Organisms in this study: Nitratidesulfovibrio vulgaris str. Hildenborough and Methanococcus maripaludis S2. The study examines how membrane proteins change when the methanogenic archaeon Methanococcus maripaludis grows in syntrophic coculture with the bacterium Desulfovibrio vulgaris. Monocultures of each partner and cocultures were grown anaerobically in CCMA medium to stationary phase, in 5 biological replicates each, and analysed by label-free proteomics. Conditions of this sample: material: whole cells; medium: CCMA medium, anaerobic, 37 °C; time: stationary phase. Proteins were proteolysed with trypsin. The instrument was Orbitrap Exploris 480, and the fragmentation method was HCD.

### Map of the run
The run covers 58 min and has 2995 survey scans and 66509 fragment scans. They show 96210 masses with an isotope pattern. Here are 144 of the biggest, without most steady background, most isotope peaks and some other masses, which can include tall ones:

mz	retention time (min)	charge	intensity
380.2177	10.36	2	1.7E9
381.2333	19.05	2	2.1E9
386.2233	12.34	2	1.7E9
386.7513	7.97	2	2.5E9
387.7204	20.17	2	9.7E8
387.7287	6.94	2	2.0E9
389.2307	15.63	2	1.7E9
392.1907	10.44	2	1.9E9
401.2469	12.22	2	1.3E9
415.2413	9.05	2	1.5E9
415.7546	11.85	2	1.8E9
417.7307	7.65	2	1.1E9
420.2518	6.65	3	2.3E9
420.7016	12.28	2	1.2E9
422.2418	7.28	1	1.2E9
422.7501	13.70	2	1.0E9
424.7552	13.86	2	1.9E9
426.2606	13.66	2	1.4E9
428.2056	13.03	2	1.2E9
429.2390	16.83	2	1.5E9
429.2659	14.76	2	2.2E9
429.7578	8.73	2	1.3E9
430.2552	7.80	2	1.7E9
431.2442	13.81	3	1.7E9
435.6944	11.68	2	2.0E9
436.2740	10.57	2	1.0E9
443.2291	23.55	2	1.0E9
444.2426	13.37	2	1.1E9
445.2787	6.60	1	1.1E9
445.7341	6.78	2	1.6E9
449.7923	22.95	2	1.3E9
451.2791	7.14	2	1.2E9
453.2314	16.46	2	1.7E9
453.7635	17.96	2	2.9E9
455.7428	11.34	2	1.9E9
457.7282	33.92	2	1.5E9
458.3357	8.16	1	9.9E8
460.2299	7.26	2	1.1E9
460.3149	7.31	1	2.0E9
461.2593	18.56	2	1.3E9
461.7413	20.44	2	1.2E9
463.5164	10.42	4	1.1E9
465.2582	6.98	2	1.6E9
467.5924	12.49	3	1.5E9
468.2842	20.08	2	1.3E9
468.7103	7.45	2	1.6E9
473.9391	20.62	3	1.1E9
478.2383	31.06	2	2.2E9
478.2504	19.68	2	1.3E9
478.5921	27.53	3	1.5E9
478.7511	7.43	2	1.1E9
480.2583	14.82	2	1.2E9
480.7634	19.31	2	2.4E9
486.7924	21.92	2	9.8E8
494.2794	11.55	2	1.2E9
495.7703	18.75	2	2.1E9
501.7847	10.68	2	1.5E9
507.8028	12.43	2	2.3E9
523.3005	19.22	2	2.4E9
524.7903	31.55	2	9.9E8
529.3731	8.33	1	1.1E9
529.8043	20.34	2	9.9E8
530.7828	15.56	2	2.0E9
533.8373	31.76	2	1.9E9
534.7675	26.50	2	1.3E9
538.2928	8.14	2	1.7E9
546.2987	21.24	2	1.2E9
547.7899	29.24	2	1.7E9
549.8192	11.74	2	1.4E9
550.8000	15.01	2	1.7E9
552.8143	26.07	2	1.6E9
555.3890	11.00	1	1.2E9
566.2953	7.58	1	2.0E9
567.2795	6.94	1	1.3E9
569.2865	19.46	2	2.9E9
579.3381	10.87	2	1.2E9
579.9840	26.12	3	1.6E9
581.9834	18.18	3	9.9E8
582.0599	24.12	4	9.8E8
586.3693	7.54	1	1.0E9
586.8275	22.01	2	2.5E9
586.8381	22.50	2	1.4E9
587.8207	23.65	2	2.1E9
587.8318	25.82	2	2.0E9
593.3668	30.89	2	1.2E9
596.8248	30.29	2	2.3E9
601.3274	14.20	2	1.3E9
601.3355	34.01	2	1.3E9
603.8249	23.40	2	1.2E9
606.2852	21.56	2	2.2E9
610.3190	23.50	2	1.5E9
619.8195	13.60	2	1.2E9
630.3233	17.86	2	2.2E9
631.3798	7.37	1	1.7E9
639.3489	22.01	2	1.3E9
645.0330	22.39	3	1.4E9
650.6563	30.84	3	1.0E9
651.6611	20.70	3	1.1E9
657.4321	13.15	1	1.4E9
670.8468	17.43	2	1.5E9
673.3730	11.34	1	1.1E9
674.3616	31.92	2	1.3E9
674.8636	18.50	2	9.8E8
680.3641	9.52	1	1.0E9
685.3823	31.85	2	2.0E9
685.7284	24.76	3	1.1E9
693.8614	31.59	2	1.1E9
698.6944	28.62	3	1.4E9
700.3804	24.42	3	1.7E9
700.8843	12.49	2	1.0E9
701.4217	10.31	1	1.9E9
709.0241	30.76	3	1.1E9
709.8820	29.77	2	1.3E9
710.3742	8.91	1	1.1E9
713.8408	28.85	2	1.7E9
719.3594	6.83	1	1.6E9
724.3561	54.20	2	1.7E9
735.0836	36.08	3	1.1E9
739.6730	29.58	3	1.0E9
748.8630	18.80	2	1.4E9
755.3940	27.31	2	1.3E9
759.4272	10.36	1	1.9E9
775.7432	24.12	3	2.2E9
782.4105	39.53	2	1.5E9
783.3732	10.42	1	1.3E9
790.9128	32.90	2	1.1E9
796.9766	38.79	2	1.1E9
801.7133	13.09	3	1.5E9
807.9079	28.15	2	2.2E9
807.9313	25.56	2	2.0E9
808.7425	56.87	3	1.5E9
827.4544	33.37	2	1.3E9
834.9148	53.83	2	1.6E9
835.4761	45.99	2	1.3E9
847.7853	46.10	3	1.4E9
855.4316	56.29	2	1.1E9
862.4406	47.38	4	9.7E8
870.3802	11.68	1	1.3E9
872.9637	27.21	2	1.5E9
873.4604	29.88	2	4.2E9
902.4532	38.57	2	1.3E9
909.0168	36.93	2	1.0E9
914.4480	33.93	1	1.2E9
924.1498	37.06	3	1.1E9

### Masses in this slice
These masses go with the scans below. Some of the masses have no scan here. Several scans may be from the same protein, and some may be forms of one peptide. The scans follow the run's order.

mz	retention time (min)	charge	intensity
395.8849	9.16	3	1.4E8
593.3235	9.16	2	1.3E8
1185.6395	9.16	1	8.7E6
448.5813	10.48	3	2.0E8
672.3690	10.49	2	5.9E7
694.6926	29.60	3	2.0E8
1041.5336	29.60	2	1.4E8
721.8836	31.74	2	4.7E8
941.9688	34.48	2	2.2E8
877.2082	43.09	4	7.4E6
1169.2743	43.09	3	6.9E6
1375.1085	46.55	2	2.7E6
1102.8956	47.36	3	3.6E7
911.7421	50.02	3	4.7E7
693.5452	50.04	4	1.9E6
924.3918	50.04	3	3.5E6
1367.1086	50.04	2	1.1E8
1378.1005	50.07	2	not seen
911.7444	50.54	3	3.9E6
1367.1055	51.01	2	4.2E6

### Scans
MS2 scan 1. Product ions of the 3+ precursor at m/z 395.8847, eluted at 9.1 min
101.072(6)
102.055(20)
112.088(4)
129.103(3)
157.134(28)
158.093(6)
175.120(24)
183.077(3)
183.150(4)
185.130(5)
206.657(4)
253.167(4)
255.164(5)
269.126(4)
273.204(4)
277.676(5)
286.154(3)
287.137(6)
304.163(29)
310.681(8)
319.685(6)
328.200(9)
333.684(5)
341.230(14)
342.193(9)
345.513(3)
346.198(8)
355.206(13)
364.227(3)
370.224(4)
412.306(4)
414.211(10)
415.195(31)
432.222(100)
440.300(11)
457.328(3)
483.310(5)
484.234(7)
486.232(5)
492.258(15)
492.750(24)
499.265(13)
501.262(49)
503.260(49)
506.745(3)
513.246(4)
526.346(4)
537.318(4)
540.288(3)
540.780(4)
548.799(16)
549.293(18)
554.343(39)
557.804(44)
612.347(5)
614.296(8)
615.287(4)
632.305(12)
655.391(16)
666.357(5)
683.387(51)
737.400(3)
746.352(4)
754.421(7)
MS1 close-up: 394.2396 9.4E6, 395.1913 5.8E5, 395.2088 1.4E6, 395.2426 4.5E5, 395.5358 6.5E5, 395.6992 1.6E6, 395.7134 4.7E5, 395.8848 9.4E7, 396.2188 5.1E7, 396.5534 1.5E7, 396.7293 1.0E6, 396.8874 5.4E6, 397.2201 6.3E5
Peak labels:
y3 432.22
b6 683.39
y8++ 501.26
y4 503.26
y9++ 557.80
b5 554.34
y3-NH3 415.20
y2 304.16
a2 157.13
y8-NH3++ 492.75
y1 175.12
Imm-E 102.06
y9-NH3++ 549.29
a6 655.39
y9-H2O++ 548.80
y8-H2O++ 492.26
b3 341.23
internal RVNE 499.27
y5 632.31
b4 440.30
y3-H2O 414.21
b6++ 342.19
y5-H2O 614.30
b7 754.42
Imm-Q 101.07
y2-NH3 287.14
y1-NH3 158.09
y4-NH3 486.23
internal LRVN 483.31
b5++ 277.68
b6-NH3++ 333.68
b6-NH3 666.36
b2 185.13
a5 526.35
a4 412.31
b5-NH3 537.32
y6 746.35
internal RVN 370.22
Imm-R-NH3 112.09
y2-H2O 286.15
b7-NH3 737.40
Interpretation: ALRVNEAQER
Confidence in the match: 99%
Alternative assignments: nothing close
Protein: RNA-binding protein (DVU_2215, Q729Y2, Nitratidesulfovibrio vulgaris)

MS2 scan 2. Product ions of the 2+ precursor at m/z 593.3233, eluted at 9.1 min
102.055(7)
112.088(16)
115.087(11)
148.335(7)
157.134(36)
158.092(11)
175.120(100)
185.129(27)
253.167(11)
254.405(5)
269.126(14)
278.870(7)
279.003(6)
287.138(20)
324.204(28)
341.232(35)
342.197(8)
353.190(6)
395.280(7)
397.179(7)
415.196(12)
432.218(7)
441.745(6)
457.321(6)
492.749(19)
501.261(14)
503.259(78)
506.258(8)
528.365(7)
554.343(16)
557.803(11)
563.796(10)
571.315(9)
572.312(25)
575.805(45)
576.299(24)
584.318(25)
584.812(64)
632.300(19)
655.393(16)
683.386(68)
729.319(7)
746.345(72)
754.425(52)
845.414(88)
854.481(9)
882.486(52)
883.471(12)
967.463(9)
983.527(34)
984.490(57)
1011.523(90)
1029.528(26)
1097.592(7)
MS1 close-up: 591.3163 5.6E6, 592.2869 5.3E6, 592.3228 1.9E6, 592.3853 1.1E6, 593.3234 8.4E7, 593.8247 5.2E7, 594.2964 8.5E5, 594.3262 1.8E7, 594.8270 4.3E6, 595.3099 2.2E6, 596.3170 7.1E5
The same neutral mass as scan 1, in a different charge state and at about the same time. Recurring here: that scan's b7, y1, y3, y4, y5, y6, y8++ and y9++.
Peak labels:
y1 175.12
b9 1011.52
y7 845.41
y4 503.26
y6 746.35
b6 683.39
parent-NH3++ 584.81
y8-NH3 984.49
b8 882.49
b7 754.43
a2 157.13
b3 341.23
a9 983.53
b3-NH3 324.20
b2 185.13
parent-H2O++ 584.32
y2-NH3 287.14
y5 632.30
y8-NH3++ 492.75
a6 655.39
Imm-R-NH3 112.09
b5 554.34
y8++ 501.26
y3-NH3 415.20
y9++ 557.80
y1-NH3 158.09
b6++ 342.20
Imm-E 102.06
y3 432.22
y6-NH3 729.32
b8++ 441.75
Interpretation: ALRVNEAQER
Confidence in the match: 99%
Alternative assignments: nothing close
Protein: RNA-binding protein (DVU_2215, Q729Y2, Nitratidesulfovibrio vulgaris)

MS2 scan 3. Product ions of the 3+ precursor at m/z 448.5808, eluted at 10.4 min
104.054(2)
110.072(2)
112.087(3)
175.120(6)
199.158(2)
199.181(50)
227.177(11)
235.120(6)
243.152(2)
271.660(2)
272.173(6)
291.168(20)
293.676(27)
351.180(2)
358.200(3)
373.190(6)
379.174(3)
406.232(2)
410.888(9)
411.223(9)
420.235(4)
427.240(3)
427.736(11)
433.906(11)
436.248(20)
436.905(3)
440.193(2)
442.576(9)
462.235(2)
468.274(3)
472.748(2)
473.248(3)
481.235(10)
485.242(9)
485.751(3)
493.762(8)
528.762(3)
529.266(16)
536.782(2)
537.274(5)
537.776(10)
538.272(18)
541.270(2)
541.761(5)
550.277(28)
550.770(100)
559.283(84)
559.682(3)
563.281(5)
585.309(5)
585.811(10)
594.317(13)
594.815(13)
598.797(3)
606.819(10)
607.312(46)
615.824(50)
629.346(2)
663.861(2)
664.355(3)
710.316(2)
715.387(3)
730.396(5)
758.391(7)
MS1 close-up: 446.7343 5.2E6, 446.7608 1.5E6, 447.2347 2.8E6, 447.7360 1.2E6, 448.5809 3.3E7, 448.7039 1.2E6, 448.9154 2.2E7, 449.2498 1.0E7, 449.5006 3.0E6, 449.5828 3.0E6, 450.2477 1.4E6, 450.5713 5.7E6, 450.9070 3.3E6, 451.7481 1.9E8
Peak labels:
y9-NH3++ 550.77
y9++ 559.28
y10++ 615.82
a2 199.18
y10-NH3++ 607.31
y9-H2O++ 550.28
y5++ 293.68
y7++ 436.25
y7-NH3++ 427.74
b2 227.18
y10-H2O++ 606.82
y10+++ isotope 411.22
y10+++ 410.89
parent-H2O+++ 442.58
y8++ 493.76
b6 758.39
y2 272.17
y1 175.12
y9+++ 373.19
a6 730.40
b10++ 585.31
Imm-R-NH3 112.09
y4-NH3 468.27
y6 715.39
y6++ 358.20
y7-H2O++ 427.24
b4 473.25
b9++ 536.78
y4++ 243.15
Imm-M 104.05
b5 629.35
Interpretation: LIMDRETGRPR
Confidence in the match: 99%
Alternative assignments: nothing close
Protein: RNA-binding protein (DVU_2215, Q729Y2, Nitratidesulfovibrio vulgaris)

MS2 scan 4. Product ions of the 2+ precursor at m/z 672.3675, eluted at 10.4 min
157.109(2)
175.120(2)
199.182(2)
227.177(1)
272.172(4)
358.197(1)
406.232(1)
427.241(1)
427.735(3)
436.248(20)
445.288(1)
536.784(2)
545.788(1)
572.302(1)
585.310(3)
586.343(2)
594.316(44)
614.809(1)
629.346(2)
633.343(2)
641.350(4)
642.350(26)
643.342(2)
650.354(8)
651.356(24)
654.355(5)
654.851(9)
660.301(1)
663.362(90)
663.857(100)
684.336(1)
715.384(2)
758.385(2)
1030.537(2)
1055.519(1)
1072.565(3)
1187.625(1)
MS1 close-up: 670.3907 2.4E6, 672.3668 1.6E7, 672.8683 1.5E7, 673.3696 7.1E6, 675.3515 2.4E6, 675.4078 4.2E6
Same neutral mass as scan 3, in a different charge state and at about the same time. Recurring here: that scan's b6, b9++, b10++, y1, y2, y6, y6++ and y7++.
Peak labels:
parent-NH3++ 663.86
parent-H2O++ 663.36
y7++ 436.25
y2 272.17
y7-NH3++ 427.74
b10++ 585.31
b9 1072.57
b9++ 536.78
b5 629.35
y5 586.34
a2 199.18
y1-H2O 157.11
y1 175.12
b6 758.39
y6 715.38
y7-H2O++ 427.24
b2 227.18
y6++ 358.20
Interpretation: LIMDRETGRPR
Confidence in the match: 99%
Alternative assignments: nothing close
Protein: RNA-binding protein (DVU_2215, Q729Y2, Nitratidesulfovibrio vulgaris)

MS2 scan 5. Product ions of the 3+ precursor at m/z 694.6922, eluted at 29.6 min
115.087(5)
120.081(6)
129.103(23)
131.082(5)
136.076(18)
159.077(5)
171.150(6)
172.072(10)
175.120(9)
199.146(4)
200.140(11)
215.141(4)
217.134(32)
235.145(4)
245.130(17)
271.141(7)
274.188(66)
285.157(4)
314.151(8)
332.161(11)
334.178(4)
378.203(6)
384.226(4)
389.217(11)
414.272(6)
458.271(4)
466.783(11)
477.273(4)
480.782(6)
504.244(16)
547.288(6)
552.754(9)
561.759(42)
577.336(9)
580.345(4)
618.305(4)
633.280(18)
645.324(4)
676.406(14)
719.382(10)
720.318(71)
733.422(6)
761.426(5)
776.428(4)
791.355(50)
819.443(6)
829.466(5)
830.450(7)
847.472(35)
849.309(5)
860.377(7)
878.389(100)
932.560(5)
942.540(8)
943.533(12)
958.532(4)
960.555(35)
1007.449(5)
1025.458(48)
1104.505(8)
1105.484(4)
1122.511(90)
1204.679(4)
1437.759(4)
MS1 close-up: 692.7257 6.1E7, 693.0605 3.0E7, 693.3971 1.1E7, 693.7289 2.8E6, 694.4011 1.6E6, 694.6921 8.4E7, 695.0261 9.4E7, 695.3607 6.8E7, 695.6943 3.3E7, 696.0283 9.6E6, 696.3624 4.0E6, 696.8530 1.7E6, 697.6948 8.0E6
Peak labels:
y8 878.39
y10 1122.51
y6 720.32
y2 274.19
y7 791.36
y9 1025.46
y10++ 561.76
b9 960.56
b8 847.47
internal PF-CO 217.13
y5 633.28
Imm-Y 136.08
internal PF 245.13
y4 504.24
b6 676.41
b9-NH3 943.53
b2 200.14
internal PFS 332.16
y3 389.22
internal GN 172.07
y10-H2O++ 552.75
b5 577.34
y1 175.12
y10-H2O 1104.51
b9-H2O 942.54
internal PFS-H2O 314.15
internal VGN 271.14
b8-NH3 830.45
y8-H2O 860.38
b7 733.42
b4 414.27
Imm-F 120.08
internal TLY 378.20
b9++ 480.78
a9 932.56
y9-H2O 1007.45
internal SA-CO 131.08
b8-H2O 829.47
internal SA 159.08
y10-NH3 1105.48
y11++ 618.31
internal TL 215.14
internal VGNL 384.23
internal GNL 285.16
b11 1204.68
internal TLYV 477.27
Interpretation: AKTLYVGNLPFSASEDDVR
Confidence in the match: 98%
Alternative assignments: nothing close
Protein: RNA-binding protein (DVU_2215, Q729Y2, Nitratidesulfovibrio vulgaris)

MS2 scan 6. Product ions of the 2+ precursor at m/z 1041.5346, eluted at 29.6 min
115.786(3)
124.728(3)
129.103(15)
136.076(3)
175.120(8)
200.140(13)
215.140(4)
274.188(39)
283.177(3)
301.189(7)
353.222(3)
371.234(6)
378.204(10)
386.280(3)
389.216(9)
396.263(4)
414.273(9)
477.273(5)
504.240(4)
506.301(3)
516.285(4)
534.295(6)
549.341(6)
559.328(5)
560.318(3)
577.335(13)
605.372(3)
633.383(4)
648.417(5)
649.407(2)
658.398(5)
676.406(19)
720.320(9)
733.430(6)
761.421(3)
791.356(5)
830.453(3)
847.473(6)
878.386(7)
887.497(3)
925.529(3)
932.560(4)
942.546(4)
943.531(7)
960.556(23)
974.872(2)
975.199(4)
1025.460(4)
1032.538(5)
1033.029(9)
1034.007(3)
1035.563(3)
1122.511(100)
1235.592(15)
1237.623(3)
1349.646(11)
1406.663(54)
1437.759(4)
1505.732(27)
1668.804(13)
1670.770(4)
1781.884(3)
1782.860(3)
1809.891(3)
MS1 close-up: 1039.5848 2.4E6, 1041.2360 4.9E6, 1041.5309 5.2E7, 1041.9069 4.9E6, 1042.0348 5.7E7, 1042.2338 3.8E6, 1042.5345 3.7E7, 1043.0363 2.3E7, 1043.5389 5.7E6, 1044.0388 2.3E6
Same neutral mass as scan 5, at another charge and at about the same time. Recurring here: that scan's y2, y3, y4, y6, y7, y8, y9 and y10.
Peak labels:
y10 1122.51
y13 1406.66
y2 274.19
y14 1505.73
b9 960.56
b6 676.41
y11 1235.59
b2 200.14
b5 577.34
y15 1668.80
y12 1349.65
internal TLY 378.20
b4 414.27
parent-NH3++ 1033.03
y3 389.22
y6 720.32
y1 175.12
y8 878.39
b3 301.19
b9-NH3 943.53
b8 847.47
b7 733.43
a5 549.34
b6-H2O 658.40
b5-H2O 559.33
parent-H2O++ 1032.54
internal TLYV 477.27
y7 791.36
a9 932.56
y9 1025.46
b9-H2O 942.55
b4-H2O 396.26
internal TL 215.14
y4 504.24
a4 386.28
b8-NH3 830.45
Imm-Y 136.08
b3-H2O 283.18
internal KTLY 506.30
y16 1781.88
Interpretation: AKTLYVGNLPFSASEDDVR
Confidence in the match: 99%
Alternative assignments: nothing close
Protein: RNA-binding protein (DVU_2215, Q729Y2, Nitratidesulfovibrio vulgaris)

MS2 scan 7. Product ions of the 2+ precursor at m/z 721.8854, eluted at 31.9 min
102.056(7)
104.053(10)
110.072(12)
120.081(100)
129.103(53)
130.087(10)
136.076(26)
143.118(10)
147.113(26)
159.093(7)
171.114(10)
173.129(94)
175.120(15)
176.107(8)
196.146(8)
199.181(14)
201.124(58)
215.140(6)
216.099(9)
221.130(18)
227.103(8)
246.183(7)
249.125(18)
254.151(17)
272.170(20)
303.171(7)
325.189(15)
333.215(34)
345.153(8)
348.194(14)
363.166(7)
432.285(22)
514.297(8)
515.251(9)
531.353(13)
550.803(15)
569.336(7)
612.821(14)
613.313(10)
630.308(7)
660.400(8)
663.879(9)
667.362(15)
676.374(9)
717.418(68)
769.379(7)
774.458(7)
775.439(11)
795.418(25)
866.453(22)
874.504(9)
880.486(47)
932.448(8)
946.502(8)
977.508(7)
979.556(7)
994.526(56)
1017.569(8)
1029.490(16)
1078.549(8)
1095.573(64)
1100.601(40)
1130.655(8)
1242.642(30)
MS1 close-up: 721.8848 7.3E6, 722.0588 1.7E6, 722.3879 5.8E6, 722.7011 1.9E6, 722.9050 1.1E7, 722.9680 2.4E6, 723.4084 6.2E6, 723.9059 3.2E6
Peak labels:
Imm-F 120.08
a2 173.13
y7 717.42
y10 1095.57
b2 201.12
y9 994.53
y1-H2O 129.10
y8 880.49
y3 333.22
y11 1242.64
Imm-Y 136.08
y1 147.11
y4 432.29
internal FT-CO 221.13
internal FT 249.13
b3 348.19
y11-H2O++ 612.82
y5 531.35
y11-NH3++ 613.31
y1-NH3 130.09
internal TN 216.10
y6 660.40
y10-NH3 1078.55
Imm-E 102.06
internal FTN 363.17
y9-NH3 977.51
y2 246.18
Interpretation: SLFTNYGEVVSVK
Confidence in the match: 99%
Alternative assignments: nothing close
Protein: RNA-binding protein (DVU_2215, Q729Y2, Nitratidesulfovibrio vulgaris)

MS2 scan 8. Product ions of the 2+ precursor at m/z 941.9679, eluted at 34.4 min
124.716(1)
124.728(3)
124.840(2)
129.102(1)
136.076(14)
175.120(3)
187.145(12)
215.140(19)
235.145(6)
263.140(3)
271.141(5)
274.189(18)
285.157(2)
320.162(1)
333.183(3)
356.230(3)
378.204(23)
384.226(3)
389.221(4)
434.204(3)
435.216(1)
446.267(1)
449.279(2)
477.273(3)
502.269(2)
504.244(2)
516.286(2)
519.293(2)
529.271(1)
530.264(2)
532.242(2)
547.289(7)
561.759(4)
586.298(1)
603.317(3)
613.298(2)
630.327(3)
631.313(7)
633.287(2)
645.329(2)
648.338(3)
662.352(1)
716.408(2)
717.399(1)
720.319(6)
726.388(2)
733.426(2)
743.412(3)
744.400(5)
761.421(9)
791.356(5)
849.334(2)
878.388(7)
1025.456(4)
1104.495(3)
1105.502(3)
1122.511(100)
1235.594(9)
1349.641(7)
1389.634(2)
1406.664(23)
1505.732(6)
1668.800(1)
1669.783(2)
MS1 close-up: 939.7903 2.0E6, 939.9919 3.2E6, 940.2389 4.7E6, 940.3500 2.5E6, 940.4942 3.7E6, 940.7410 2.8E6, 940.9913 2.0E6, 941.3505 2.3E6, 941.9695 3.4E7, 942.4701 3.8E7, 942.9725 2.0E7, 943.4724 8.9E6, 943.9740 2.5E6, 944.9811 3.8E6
Against scan 6, this peptide measures about 199.13 Da lighter. The peaks in common include scan 6's y8, y9, y10, y11, y12, y13, y14 and y15. Moved by the same mass: scan 6's b4 to 215.14 (b2 here), b5 to 378.20 (b3 here), b6 to 477.27 (b4 here), b8 to 648.34 (b6 here), b9 to 761.42 (b7 here).
Peak labels:
y10 1122.51
b3 378.20
y13 1406.66
b2 215.14
y2 274.19
Imm-Y 136.08
a2 187.15
b7 761.42
y11 1235.59
y8 878.39
b6-NH3 631.31
y12 1349.64
y6 720.32
y14 1505.73
internal YV-CO 235.15
y7 791.36
internal VGN 271.14
b7-NH3 744.40
y10++ 561.76
y9 1025.46
b7-H2O 743.41
internal YV 263.14
b6 648.34
y1 175.12
internal VGNL 384.23
b4 477.27
internal YVGN 434.20
y10-H2O isotope 1105.50
b6-H2O 630.33
y10-H2O 1104.50
y4 504.24
y13-NH3 1389.63
internal GNL 285.16
b5-H2O 516.29
a4 449.28
y5 633.29
a7 733.43
y15 1668.80
internal YVG 320.16
Interpretation: TLYVGNLPFSASEDDVR
Confidence in the match: 99%
Alternative assignments: nothing close
Protein: RNA-binding protein (DVU_2215, Q729Y2, Nitratidesulfovibrio vulgaris)

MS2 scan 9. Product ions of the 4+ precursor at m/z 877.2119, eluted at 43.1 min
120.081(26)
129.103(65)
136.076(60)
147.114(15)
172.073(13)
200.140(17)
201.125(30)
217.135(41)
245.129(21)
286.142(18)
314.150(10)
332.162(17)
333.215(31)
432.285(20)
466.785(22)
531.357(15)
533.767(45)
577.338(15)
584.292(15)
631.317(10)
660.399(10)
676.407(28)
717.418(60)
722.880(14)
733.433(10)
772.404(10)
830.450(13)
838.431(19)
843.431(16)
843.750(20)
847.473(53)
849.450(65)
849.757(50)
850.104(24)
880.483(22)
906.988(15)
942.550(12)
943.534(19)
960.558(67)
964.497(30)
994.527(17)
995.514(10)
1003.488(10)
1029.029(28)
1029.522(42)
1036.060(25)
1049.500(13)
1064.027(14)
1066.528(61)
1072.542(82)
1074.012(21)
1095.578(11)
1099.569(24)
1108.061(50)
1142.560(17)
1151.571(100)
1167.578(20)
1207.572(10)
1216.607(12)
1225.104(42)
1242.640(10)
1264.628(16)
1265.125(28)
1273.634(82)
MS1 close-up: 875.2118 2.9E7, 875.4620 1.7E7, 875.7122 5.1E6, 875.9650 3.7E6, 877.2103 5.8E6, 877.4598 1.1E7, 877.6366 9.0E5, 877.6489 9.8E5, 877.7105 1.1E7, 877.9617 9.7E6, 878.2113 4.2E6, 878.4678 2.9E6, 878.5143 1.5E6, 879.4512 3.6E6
Compared with scan 5, this peptide measures about 1423.76 Da heavier. The peaks in common include that scan's b2, b5, b6, b7, b8 and b9. Moved by the same mass, divided by the ion's charge: scan 5's y10++ to 1273.63 (y23++ here).
Peak labels:
y21++ 1151.57
y19++ 1072.54
y23++ 1273.63
b9 960.56
y1-H2O 129.10
y7 717.42
Imm-Y 136.08
b8 847.47
y20++ 1108.06
y22++ 1225.10
internal PF-CO 217.14
y3 333.22
y17++ 964.50
internal SL 201.13
b6 676.41
y18++ 1029.03
y23-NH3++ 1265.13
Imm-F 120.08
y8 880.48
internal PF 245.13
y4 432.29
b16-H2O++ 838.43
b9-NH3 943.53
b2 200.14
y9 994.53
y21-H2O++ 1142.56
internal PFS 332.16
y23-H2O++ 1264.63
y1 147.11
y16++ 906.99
y5 531.36
b5 577.34
y19-NH3++ 1064.03
internal GN 172.07
b8-NH3 830.45
y22-NH3++ 1216.61
b9-H2O 942.55
y10 1095.58
b7 733.43
internal PFS-H2O 314.15
y11 1242.64
y6 660.40
Interpretation: AKTLYVGNLPFSASEDDVRSLFTNYGEVVSVK
Confidence in the match: 99%
Alternative assignments: nothing close
Protein: RNA-binding protein (DVU_2215, Q729Y2, Nitratidesulfovibrio vulgaris)
Likely co-fragmented peptide: DIGMLELAEKAGIKYPLIDVAVTPMGNGAGHAVR, charge 4, m/z 877.47; its peaks: b3 286.14, b8 843.43, y11 1066.53, y12 1167.58

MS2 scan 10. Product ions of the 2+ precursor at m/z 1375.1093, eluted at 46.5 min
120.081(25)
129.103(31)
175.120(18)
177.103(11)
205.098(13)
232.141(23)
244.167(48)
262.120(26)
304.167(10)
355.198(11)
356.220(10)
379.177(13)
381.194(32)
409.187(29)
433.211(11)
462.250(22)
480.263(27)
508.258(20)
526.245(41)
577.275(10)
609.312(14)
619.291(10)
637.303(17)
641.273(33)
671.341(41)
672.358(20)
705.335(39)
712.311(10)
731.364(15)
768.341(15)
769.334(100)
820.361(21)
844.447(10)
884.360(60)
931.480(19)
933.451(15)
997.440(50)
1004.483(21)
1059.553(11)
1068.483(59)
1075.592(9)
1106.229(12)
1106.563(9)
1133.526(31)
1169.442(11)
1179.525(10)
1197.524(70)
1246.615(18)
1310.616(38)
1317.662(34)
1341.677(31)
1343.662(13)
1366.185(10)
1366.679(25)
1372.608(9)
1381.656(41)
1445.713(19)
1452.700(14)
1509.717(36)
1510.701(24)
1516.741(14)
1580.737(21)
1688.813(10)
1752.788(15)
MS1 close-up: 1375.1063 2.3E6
Peak labels:
y7 769.33
y11 1197.52
y8 884.36
y10 1068.48
y9 997.44
y4 526.25
y13 1381.66
y7-CH4SO 705.34
y12 1310.62
y15 1509.72
y5 641.27
a4 381.19
y11-CH4SO 1133.53
b4 409.19
a5 480.26
b3 262.12
Imm-F 120.08
y2 232.14
y4-CH4SO 462.25
y8-CH4SO 820.36
y10-CH4SO 1004.48
y16 1580.74
b5 508.26
y15-CH4SO 1445.71
y12-CH4SO 1246.62
y1 175.12
b6 637.30
y9-CH4SO 933.45
b7 768.34
y14 1452.70
y16-CH4SO 1516.74
y3 379.18
b2 205.10
a2 177.10
internal GFVE 433.21
y11-H2O 1179.53
y6 712.31
b6-H2O 619.29
y5-CH4SO 577.28
internal GFV 304.17
Interpretation: GFGFVEMNDGDAGAAIEALDGADFM(+15.99)GR
Confidence in the match: 99%
Alternative assignments: nothing close
Protein: RNA-binding protein (DVU_2215, Q729Y2, Nitratidesulfovibrio vulgaris)

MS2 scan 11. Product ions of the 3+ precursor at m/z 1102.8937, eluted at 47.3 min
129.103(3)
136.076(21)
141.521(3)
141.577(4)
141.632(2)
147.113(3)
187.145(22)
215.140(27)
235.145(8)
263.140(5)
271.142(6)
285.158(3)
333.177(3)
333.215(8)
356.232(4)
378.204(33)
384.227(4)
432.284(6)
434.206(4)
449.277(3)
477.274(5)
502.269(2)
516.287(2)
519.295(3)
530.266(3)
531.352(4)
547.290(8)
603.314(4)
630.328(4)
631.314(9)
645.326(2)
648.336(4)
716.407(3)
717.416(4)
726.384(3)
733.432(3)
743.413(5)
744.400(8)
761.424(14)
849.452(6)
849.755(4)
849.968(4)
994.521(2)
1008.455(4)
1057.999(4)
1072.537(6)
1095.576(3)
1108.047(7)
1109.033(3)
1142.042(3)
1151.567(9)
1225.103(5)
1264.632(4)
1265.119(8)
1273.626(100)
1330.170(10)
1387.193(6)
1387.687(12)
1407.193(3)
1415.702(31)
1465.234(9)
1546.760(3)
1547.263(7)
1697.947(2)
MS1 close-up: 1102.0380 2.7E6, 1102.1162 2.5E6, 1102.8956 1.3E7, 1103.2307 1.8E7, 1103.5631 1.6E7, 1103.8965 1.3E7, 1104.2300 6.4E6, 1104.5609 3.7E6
Compared with scan 9, the neutral mass is about 199.16 Da lighter. Shared peaks include that scan's y7, y9, y10, y19++, y20++, y21++, y22++ and y23++.
Peak labels:
y23++ 1273.63
b3 378.20
y26++ 1415.70
b2 215.14
a2 187.15
Imm-Y 136.08
b7 761.42
y25++ isotope 1387.69
y24++ 1330.17
b6-NH3 631.31
y27++ 1465.23
y21++ 1151.57
b7-NH3 744.40
y3 333.22
internal YV-CO 235.15
y23-NH3++ 1265.12
y20++ 1108.05
y28++ isotope 1547.26
y25++ 1387.19
y4 432.28
y19++ 1072.54
internal VGN 271.14
b7-H2O 743.41
internal YV 263.14
b4 477.27
y22++ 1225.10
y7 717.42
y23-H2O++ 1264.63
b6 648.34
internal YVGN 434.21
y5 531.35
b6-H2O 630.33
internal VGNL 384.23
y26-NH3++ 1407.19
y28++ 1546.76
y1 147.11
y10 1095.58
y1-H2O 129.10
a4 449.28
internal GNL 285.16
a7 733.43
y15 1697.95
y9 994.52
b5-H2O 516.29
Interpretation: TLYVGNLPFSASEDDVRSLFTNYGEVVSVK
Confidence in the match: 99%
Alternative assignments: nothing close
Protein: RNA-binding protein (DVU_2215, Q729Y2, Nitratidesulfovibrio vulgaris)

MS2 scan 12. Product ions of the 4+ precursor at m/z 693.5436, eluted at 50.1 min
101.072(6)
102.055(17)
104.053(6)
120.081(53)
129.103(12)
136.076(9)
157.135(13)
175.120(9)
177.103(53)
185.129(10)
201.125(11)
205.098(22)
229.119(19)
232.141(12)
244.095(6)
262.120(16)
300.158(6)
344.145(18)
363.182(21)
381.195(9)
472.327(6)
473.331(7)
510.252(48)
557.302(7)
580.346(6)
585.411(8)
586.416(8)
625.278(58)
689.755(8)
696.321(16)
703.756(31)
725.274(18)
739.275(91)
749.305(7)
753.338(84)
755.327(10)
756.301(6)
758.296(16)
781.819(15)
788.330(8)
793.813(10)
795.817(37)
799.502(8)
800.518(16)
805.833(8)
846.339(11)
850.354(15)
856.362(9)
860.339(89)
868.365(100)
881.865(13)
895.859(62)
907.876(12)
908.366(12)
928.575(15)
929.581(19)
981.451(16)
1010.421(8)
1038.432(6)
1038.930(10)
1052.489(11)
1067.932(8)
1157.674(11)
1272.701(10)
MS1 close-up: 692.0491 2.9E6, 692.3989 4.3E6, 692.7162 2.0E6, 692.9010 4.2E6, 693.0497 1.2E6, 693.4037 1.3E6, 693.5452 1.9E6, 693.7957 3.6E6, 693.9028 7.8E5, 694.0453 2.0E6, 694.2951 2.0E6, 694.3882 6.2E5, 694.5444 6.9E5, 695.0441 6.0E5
Relative to scan 10, this peptide measures about 21.94 Da heavier. The peaks in common include that scan's b2, b3, y1 and y2.
Peak labels:
y8 868.37
y7 753.34
y5 625.28
a2 177.10
Imm-F 120.08
y4 510.25
b2 205.10
y3 363.18
internal VE 229.12
Imm-E 102.06
b3 262.12
y6 696.32
y9 981.45
y8-H2O 850.35
internal AI-CO 157.14
y2 232.14
y10 1052.49
internal VE-CO 201.13
internal AI 185.13
y1 175.12
y21++ 1067.93
internal ALD 300.16
Imm-M 104.05
internal DGA 244.10
Interpretation: GFGFVEMNDGDAGAAIEALDGADFMGR plus a calcium ion in place of two protons (+37.947 Da), site not determined
Confidence in the match: 90%
Alternative assignments: nothing close
Protein: RNA-binding protein (DVU_2215, Q729Y2, Nitratidesulfovibrio vulgaris)

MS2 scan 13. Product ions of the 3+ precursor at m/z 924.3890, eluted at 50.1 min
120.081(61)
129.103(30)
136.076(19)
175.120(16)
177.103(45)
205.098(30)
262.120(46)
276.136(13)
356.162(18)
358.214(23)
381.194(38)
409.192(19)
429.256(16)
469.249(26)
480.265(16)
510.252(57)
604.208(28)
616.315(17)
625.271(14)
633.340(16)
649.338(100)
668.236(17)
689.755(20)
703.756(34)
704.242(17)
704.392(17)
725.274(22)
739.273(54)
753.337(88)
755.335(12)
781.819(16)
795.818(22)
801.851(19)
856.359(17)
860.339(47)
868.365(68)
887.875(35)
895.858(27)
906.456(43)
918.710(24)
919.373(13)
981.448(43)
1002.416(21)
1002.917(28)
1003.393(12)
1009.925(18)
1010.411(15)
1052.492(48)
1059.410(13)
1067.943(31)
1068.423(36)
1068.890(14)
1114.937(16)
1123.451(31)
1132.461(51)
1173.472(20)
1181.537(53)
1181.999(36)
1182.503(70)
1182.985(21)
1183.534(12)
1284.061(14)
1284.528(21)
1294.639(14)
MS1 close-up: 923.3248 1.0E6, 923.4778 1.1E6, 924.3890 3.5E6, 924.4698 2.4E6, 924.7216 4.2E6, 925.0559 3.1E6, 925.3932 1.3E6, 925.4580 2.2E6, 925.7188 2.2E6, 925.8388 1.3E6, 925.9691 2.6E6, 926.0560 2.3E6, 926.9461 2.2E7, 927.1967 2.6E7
Peak labels: none made
Interpretation: unassigned

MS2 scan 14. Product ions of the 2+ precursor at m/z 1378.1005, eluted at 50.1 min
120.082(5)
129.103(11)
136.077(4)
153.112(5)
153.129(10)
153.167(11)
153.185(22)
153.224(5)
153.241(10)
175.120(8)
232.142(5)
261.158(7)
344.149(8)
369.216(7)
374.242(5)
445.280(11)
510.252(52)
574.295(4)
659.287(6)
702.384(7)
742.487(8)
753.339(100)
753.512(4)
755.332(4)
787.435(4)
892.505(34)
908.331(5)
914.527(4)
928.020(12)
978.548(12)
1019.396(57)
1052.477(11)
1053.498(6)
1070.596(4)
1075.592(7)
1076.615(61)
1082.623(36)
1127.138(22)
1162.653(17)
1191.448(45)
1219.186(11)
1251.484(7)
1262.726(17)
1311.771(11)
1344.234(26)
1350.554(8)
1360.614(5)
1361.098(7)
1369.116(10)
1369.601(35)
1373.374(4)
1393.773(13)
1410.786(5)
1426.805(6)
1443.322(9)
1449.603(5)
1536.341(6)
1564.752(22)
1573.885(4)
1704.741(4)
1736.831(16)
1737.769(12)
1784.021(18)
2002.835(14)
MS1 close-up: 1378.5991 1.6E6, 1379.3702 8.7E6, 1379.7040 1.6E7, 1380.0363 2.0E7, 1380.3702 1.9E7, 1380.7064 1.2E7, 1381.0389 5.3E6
Peak labels:
y7 753.34
b9 1019.40
y4 510.25
b11 1191.45
y16 1564.75
y1 175.12
b6 659.29
Imm-F 120.08
y2 232.14
Interpretation: GFGFVEMNDGDAGAAIEALDGADFMGR, carrying a sodium ion in place of a proton (+21.982 Da) at an undetermined site
Confidence in the match: 35%
Alternative assignments: nothing close
Protein: RNA-binding protein (DVU_2215, Q729Y2, Nitratidesulfovibrio vulgaris), if the peptide is right

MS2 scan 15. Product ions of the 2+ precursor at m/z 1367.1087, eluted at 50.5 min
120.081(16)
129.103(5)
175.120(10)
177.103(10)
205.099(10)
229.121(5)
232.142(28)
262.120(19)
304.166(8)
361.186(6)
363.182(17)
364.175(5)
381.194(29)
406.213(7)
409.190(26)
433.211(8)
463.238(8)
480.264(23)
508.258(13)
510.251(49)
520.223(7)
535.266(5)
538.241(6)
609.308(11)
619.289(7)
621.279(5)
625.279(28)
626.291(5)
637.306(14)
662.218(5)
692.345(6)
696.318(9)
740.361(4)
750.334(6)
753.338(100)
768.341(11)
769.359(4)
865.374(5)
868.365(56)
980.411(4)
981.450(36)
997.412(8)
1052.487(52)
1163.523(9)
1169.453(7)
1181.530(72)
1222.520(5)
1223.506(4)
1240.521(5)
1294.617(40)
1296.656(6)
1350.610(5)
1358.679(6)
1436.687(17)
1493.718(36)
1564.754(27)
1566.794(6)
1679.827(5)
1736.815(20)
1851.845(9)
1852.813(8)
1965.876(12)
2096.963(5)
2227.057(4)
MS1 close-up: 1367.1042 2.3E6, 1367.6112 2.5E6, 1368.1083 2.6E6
Compared with scan 10, the neutral mass is about 16.00 Da lighter. Recurring here: scan 10's b2, b3, b4, b5, b6, b7, y1 and y2. Moved by the same mass: that scan's y3 to 363.18, y4 to 510.25, y5 to 625.28, y6 to 696.32, y7 to 753.34.
Peak labels:
y7 753.34
y11 1181.53
y8 868.37
y10 1052.49
y4 510.25
y12 1294.62
y15 1493.72
y9 981.45
a4 381.19
y5 625.28
y2 232.14
y16 1564.75
b4 409.19
a5 480.26
y18 1736.82
b3 262.12
y14 1436.69
y3 363.18
Imm-F 120.08
b6 637.31
b5 508.26
y20 1965.88
b7 768.34
a6 609.31
a2 177.10
b2 205.10
y1 175.12
y6 696.32
y11-H2O 1163.52
y19 1851.85
internal GFV 304.17
b9 997.41
internal GFVE 433.21
b11 1169.45
b6-H2O 619.29
b7-H2O 750.33
internal VE 229.12
Interpretation: GFGFVEMNDGDAGAAIEALDGADFMGR
Confidence in the match: 99%
Alternative assignments: nothing close
Protein: RNA-binding protein (DVU_2215, Q729Y2, Nitratidesulfovibrio vulgaris)

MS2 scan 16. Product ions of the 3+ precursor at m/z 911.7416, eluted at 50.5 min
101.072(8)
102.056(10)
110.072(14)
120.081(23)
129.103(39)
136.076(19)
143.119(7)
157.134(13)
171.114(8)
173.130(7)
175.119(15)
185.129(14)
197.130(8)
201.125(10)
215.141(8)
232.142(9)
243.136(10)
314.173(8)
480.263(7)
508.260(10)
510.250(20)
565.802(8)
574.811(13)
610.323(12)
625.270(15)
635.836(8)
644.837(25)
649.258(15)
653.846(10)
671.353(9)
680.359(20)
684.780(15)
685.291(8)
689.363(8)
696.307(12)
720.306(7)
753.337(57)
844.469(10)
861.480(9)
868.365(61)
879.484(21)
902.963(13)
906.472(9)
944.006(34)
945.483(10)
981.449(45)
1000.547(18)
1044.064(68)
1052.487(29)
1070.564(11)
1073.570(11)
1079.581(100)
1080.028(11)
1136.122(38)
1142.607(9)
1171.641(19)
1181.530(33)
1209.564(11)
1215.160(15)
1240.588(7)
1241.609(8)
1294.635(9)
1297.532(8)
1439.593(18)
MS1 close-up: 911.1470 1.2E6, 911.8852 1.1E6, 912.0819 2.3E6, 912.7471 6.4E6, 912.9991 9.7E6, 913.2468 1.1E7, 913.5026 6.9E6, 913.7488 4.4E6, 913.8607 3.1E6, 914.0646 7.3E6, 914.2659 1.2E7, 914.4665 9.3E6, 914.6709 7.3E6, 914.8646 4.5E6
The same neutral mass as scan 15, at another charge and at about the same time. The peaks in common include scan 15's y2, y4, y6, y7, y8, y9, y10 and y11.
Peak labels:
y8 868.37
y7 753.34
y9 981.45
y11 1181.53
y10 1052.49
Imm-F 120.08
y4 510.25
b15 1439.59
y1 175.12
y6 696.31
b5 508.26
Imm-E 102.06
y2 232.14
b13 1297.53
internal AIE 314.17
a5 480.26
Interpretation: GFGFVEMNDGDAGAAIEALDGADFMGR
Confidence in the match: 99%
Alternative assignments: nothing close
Protein: RNA-binding protein (DVU_2215, Q729Y2, Nitratidesulfovibrio vulgaris)

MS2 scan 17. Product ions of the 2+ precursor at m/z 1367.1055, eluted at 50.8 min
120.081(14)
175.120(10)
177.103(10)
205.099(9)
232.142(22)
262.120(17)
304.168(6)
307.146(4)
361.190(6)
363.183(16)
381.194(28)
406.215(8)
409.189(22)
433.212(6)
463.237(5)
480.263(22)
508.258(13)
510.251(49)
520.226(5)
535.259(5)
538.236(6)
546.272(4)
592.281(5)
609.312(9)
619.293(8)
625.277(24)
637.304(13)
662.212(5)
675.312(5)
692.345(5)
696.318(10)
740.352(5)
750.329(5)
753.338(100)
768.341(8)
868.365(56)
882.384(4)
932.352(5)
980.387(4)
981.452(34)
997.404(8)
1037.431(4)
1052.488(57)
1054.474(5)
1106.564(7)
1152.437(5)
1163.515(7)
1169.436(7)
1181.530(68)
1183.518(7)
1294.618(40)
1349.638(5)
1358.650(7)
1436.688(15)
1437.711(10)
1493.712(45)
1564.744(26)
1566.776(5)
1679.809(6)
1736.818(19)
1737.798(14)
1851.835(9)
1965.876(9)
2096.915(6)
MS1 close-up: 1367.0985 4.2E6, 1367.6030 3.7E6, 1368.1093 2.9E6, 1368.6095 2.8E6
Same precursor as scan 15 and at about the same time. Shared peaks include scan 15's y10, y11, y12, y14, y15, y16, y19 and y20.
Peak labels:
y7 753.34
y11 1181.53
y10 1052.49
y8 868.37
y4 510.25
y15 1493.71
y12 1294.62
y9 981.45
a4 381.19
y16 1564.74
y5 625.28
y2 232.14
b4 409.19
a5 480.26
b3 262.12
y3 363.18
y14 1436.69
Imm-F 120.08
b6 637.30
b5 508.26
y1 175.12
a2 177.10
y6 696.32
y20 1965.88
y19 1851.84
b2 205.10
b7 768.34
b9 997.40
b6-H2O 619.29
y11-H2O 1163.52
internal GFV 304.17
internal GFVE 433.21
y21 2096.92
b7-H2O 750.33
b11-NH3 1152.44
a7 740.35
b9-NH3 980.39
b8 882.38
Interpretation: GFGFVEMNDGDAGAAIEALDGADFMGR
Confidence in the match: 99%
Alternative assignments: nothing close
Protein: RNA-binding protein (DVU_2215, Q729Y2, Nitratidesulfovibrio vulgaris)

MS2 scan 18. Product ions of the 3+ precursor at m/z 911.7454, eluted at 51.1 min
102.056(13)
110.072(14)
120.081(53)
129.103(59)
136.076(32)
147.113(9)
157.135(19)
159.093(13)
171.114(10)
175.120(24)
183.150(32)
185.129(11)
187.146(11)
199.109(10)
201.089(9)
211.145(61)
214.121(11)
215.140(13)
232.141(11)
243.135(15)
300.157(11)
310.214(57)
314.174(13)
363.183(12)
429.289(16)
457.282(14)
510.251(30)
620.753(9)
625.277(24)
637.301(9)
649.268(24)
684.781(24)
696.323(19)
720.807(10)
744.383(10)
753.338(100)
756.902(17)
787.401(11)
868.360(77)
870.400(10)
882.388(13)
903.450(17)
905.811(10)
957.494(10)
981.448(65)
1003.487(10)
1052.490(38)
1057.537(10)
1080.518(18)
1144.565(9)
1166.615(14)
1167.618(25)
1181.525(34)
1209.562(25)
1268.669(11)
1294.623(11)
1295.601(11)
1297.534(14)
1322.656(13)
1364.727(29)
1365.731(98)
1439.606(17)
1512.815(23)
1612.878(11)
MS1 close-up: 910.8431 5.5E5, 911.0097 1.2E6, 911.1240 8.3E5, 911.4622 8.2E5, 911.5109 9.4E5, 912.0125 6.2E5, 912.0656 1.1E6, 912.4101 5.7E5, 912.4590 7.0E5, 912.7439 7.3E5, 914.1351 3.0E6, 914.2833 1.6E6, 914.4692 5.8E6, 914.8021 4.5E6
Same precursor as scan 16. Shared peaks include that scan's y2, y4, y6, y7, y8, y9, y10 and y11.
Peak labels:
y7 753.34
y8 868.36
y9 981.45
Imm-F 120.08
y10 1052.49
y11 1181.53
y4 510.25
y1 175.12
y5 625.28
y6 696.32
b15 1439.61
b13 1297.53
Imm-E 102.06
internal AIE 314.17
b8 882.39
y3 363.18
internal ALD 300.16
y2 232.14
y12 1294.62
b6 637.30
Interpretation: GFGFVEMNDGDAGAAIEALDGADFMGR
Confidence in the match: 99%
Alternative assignments: nothing close
Protein: RNA-binding protein (DVU_2215, Q729Y2, Nitratidesulfovibrio vulgaris)

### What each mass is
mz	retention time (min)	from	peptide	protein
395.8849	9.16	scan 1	ALRVNEAQER	RNA-binding protein (Q729Y2)
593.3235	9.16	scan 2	ALRVNEAQER	RNA-binding protein (Q729Y2)
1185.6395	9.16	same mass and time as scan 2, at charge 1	ALRVNEAQER	RNA-binding protein (Q729Y2)
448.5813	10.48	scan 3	LIMDRETGRPR	RNA-binding protein (Q729Y2)
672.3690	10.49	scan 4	LIMDRETGRPR	RNA-binding protein (Q729Y2)
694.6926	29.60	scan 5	AKTLYVGNLPFSASEDDVR	RNA-binding protein (Q729Y2)
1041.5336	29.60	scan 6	AKTLYVGNLPFSASEDDVR	RNA-binding protein (Q729Y2)
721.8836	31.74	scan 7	SLFTNYGEVVSVK	RNA-binding protein (Q729Y2)
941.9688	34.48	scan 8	TLYVGNLPFSASEDDVR	RNA-binding protein (Q729Y2)
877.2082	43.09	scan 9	AKTLYVGNLPFSASEDDVRSLFTNYGEVVSVK	RNA-binding protein (Q729Y2)
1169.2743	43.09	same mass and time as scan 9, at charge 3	AKTLYVGNLPFSASEDDVRSLFTNYGEVVSVK	RNA-binding protein (Q729Y2)
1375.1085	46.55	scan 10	GFGFVEMNDGDAGAAIEALDGADFM(+15.99)GR	RNA-binding protein (Q729Y2)
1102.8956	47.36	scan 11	TLYVGNLPFSASEDDVRSLFTNYGEVVSVK	RNA-binding protein (Q729Y2)
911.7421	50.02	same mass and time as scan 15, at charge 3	GFGFVEMNDGDAGAAIEALDGADFMGR	RNA-binding protein (Q729Y2)
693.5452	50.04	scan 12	GFGFVEMNDGDAGAAIEALDGADFMGR, carrying a calcium ion in place of two protons (+37.947 Da) at an undetermined site	RNA-binding protein (Q729Y2)
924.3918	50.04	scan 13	unassigned	-
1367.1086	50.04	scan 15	GFGFVEMNDGDAGAAIEALDGADFMGR	RNA-binding protein (Q729Y2)
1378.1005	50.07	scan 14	GFGFVEMNDGDAGAAIEALDGADFMGR plus a sodium ion in place of a proton (+21.982 Da), site not determined (only a guess)	RNA-binding protein (Q729Y2), if the peptide is right
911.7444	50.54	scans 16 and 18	GFGFVEMNDGDAGAAIEALDGADFMGR	RNA-binding protein (Q729Y2)
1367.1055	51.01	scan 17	GFGFVEMNDGDAGAAIEALDGADFMGR	RNA-binding protein (Q729Y2)

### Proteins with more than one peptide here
- Scans 1, 2, 3, 4, 5, 6, 7, 8, 9, 10, 11, 12, 15, 16, 17 and 18: 8 peptides of RNA-binding protein (DVU_2215, Q729Y2, Nitratidesulfovibrio vulgaris). These scans cover residues 2-81 of its 89 residues. Scan 14 may belong here too.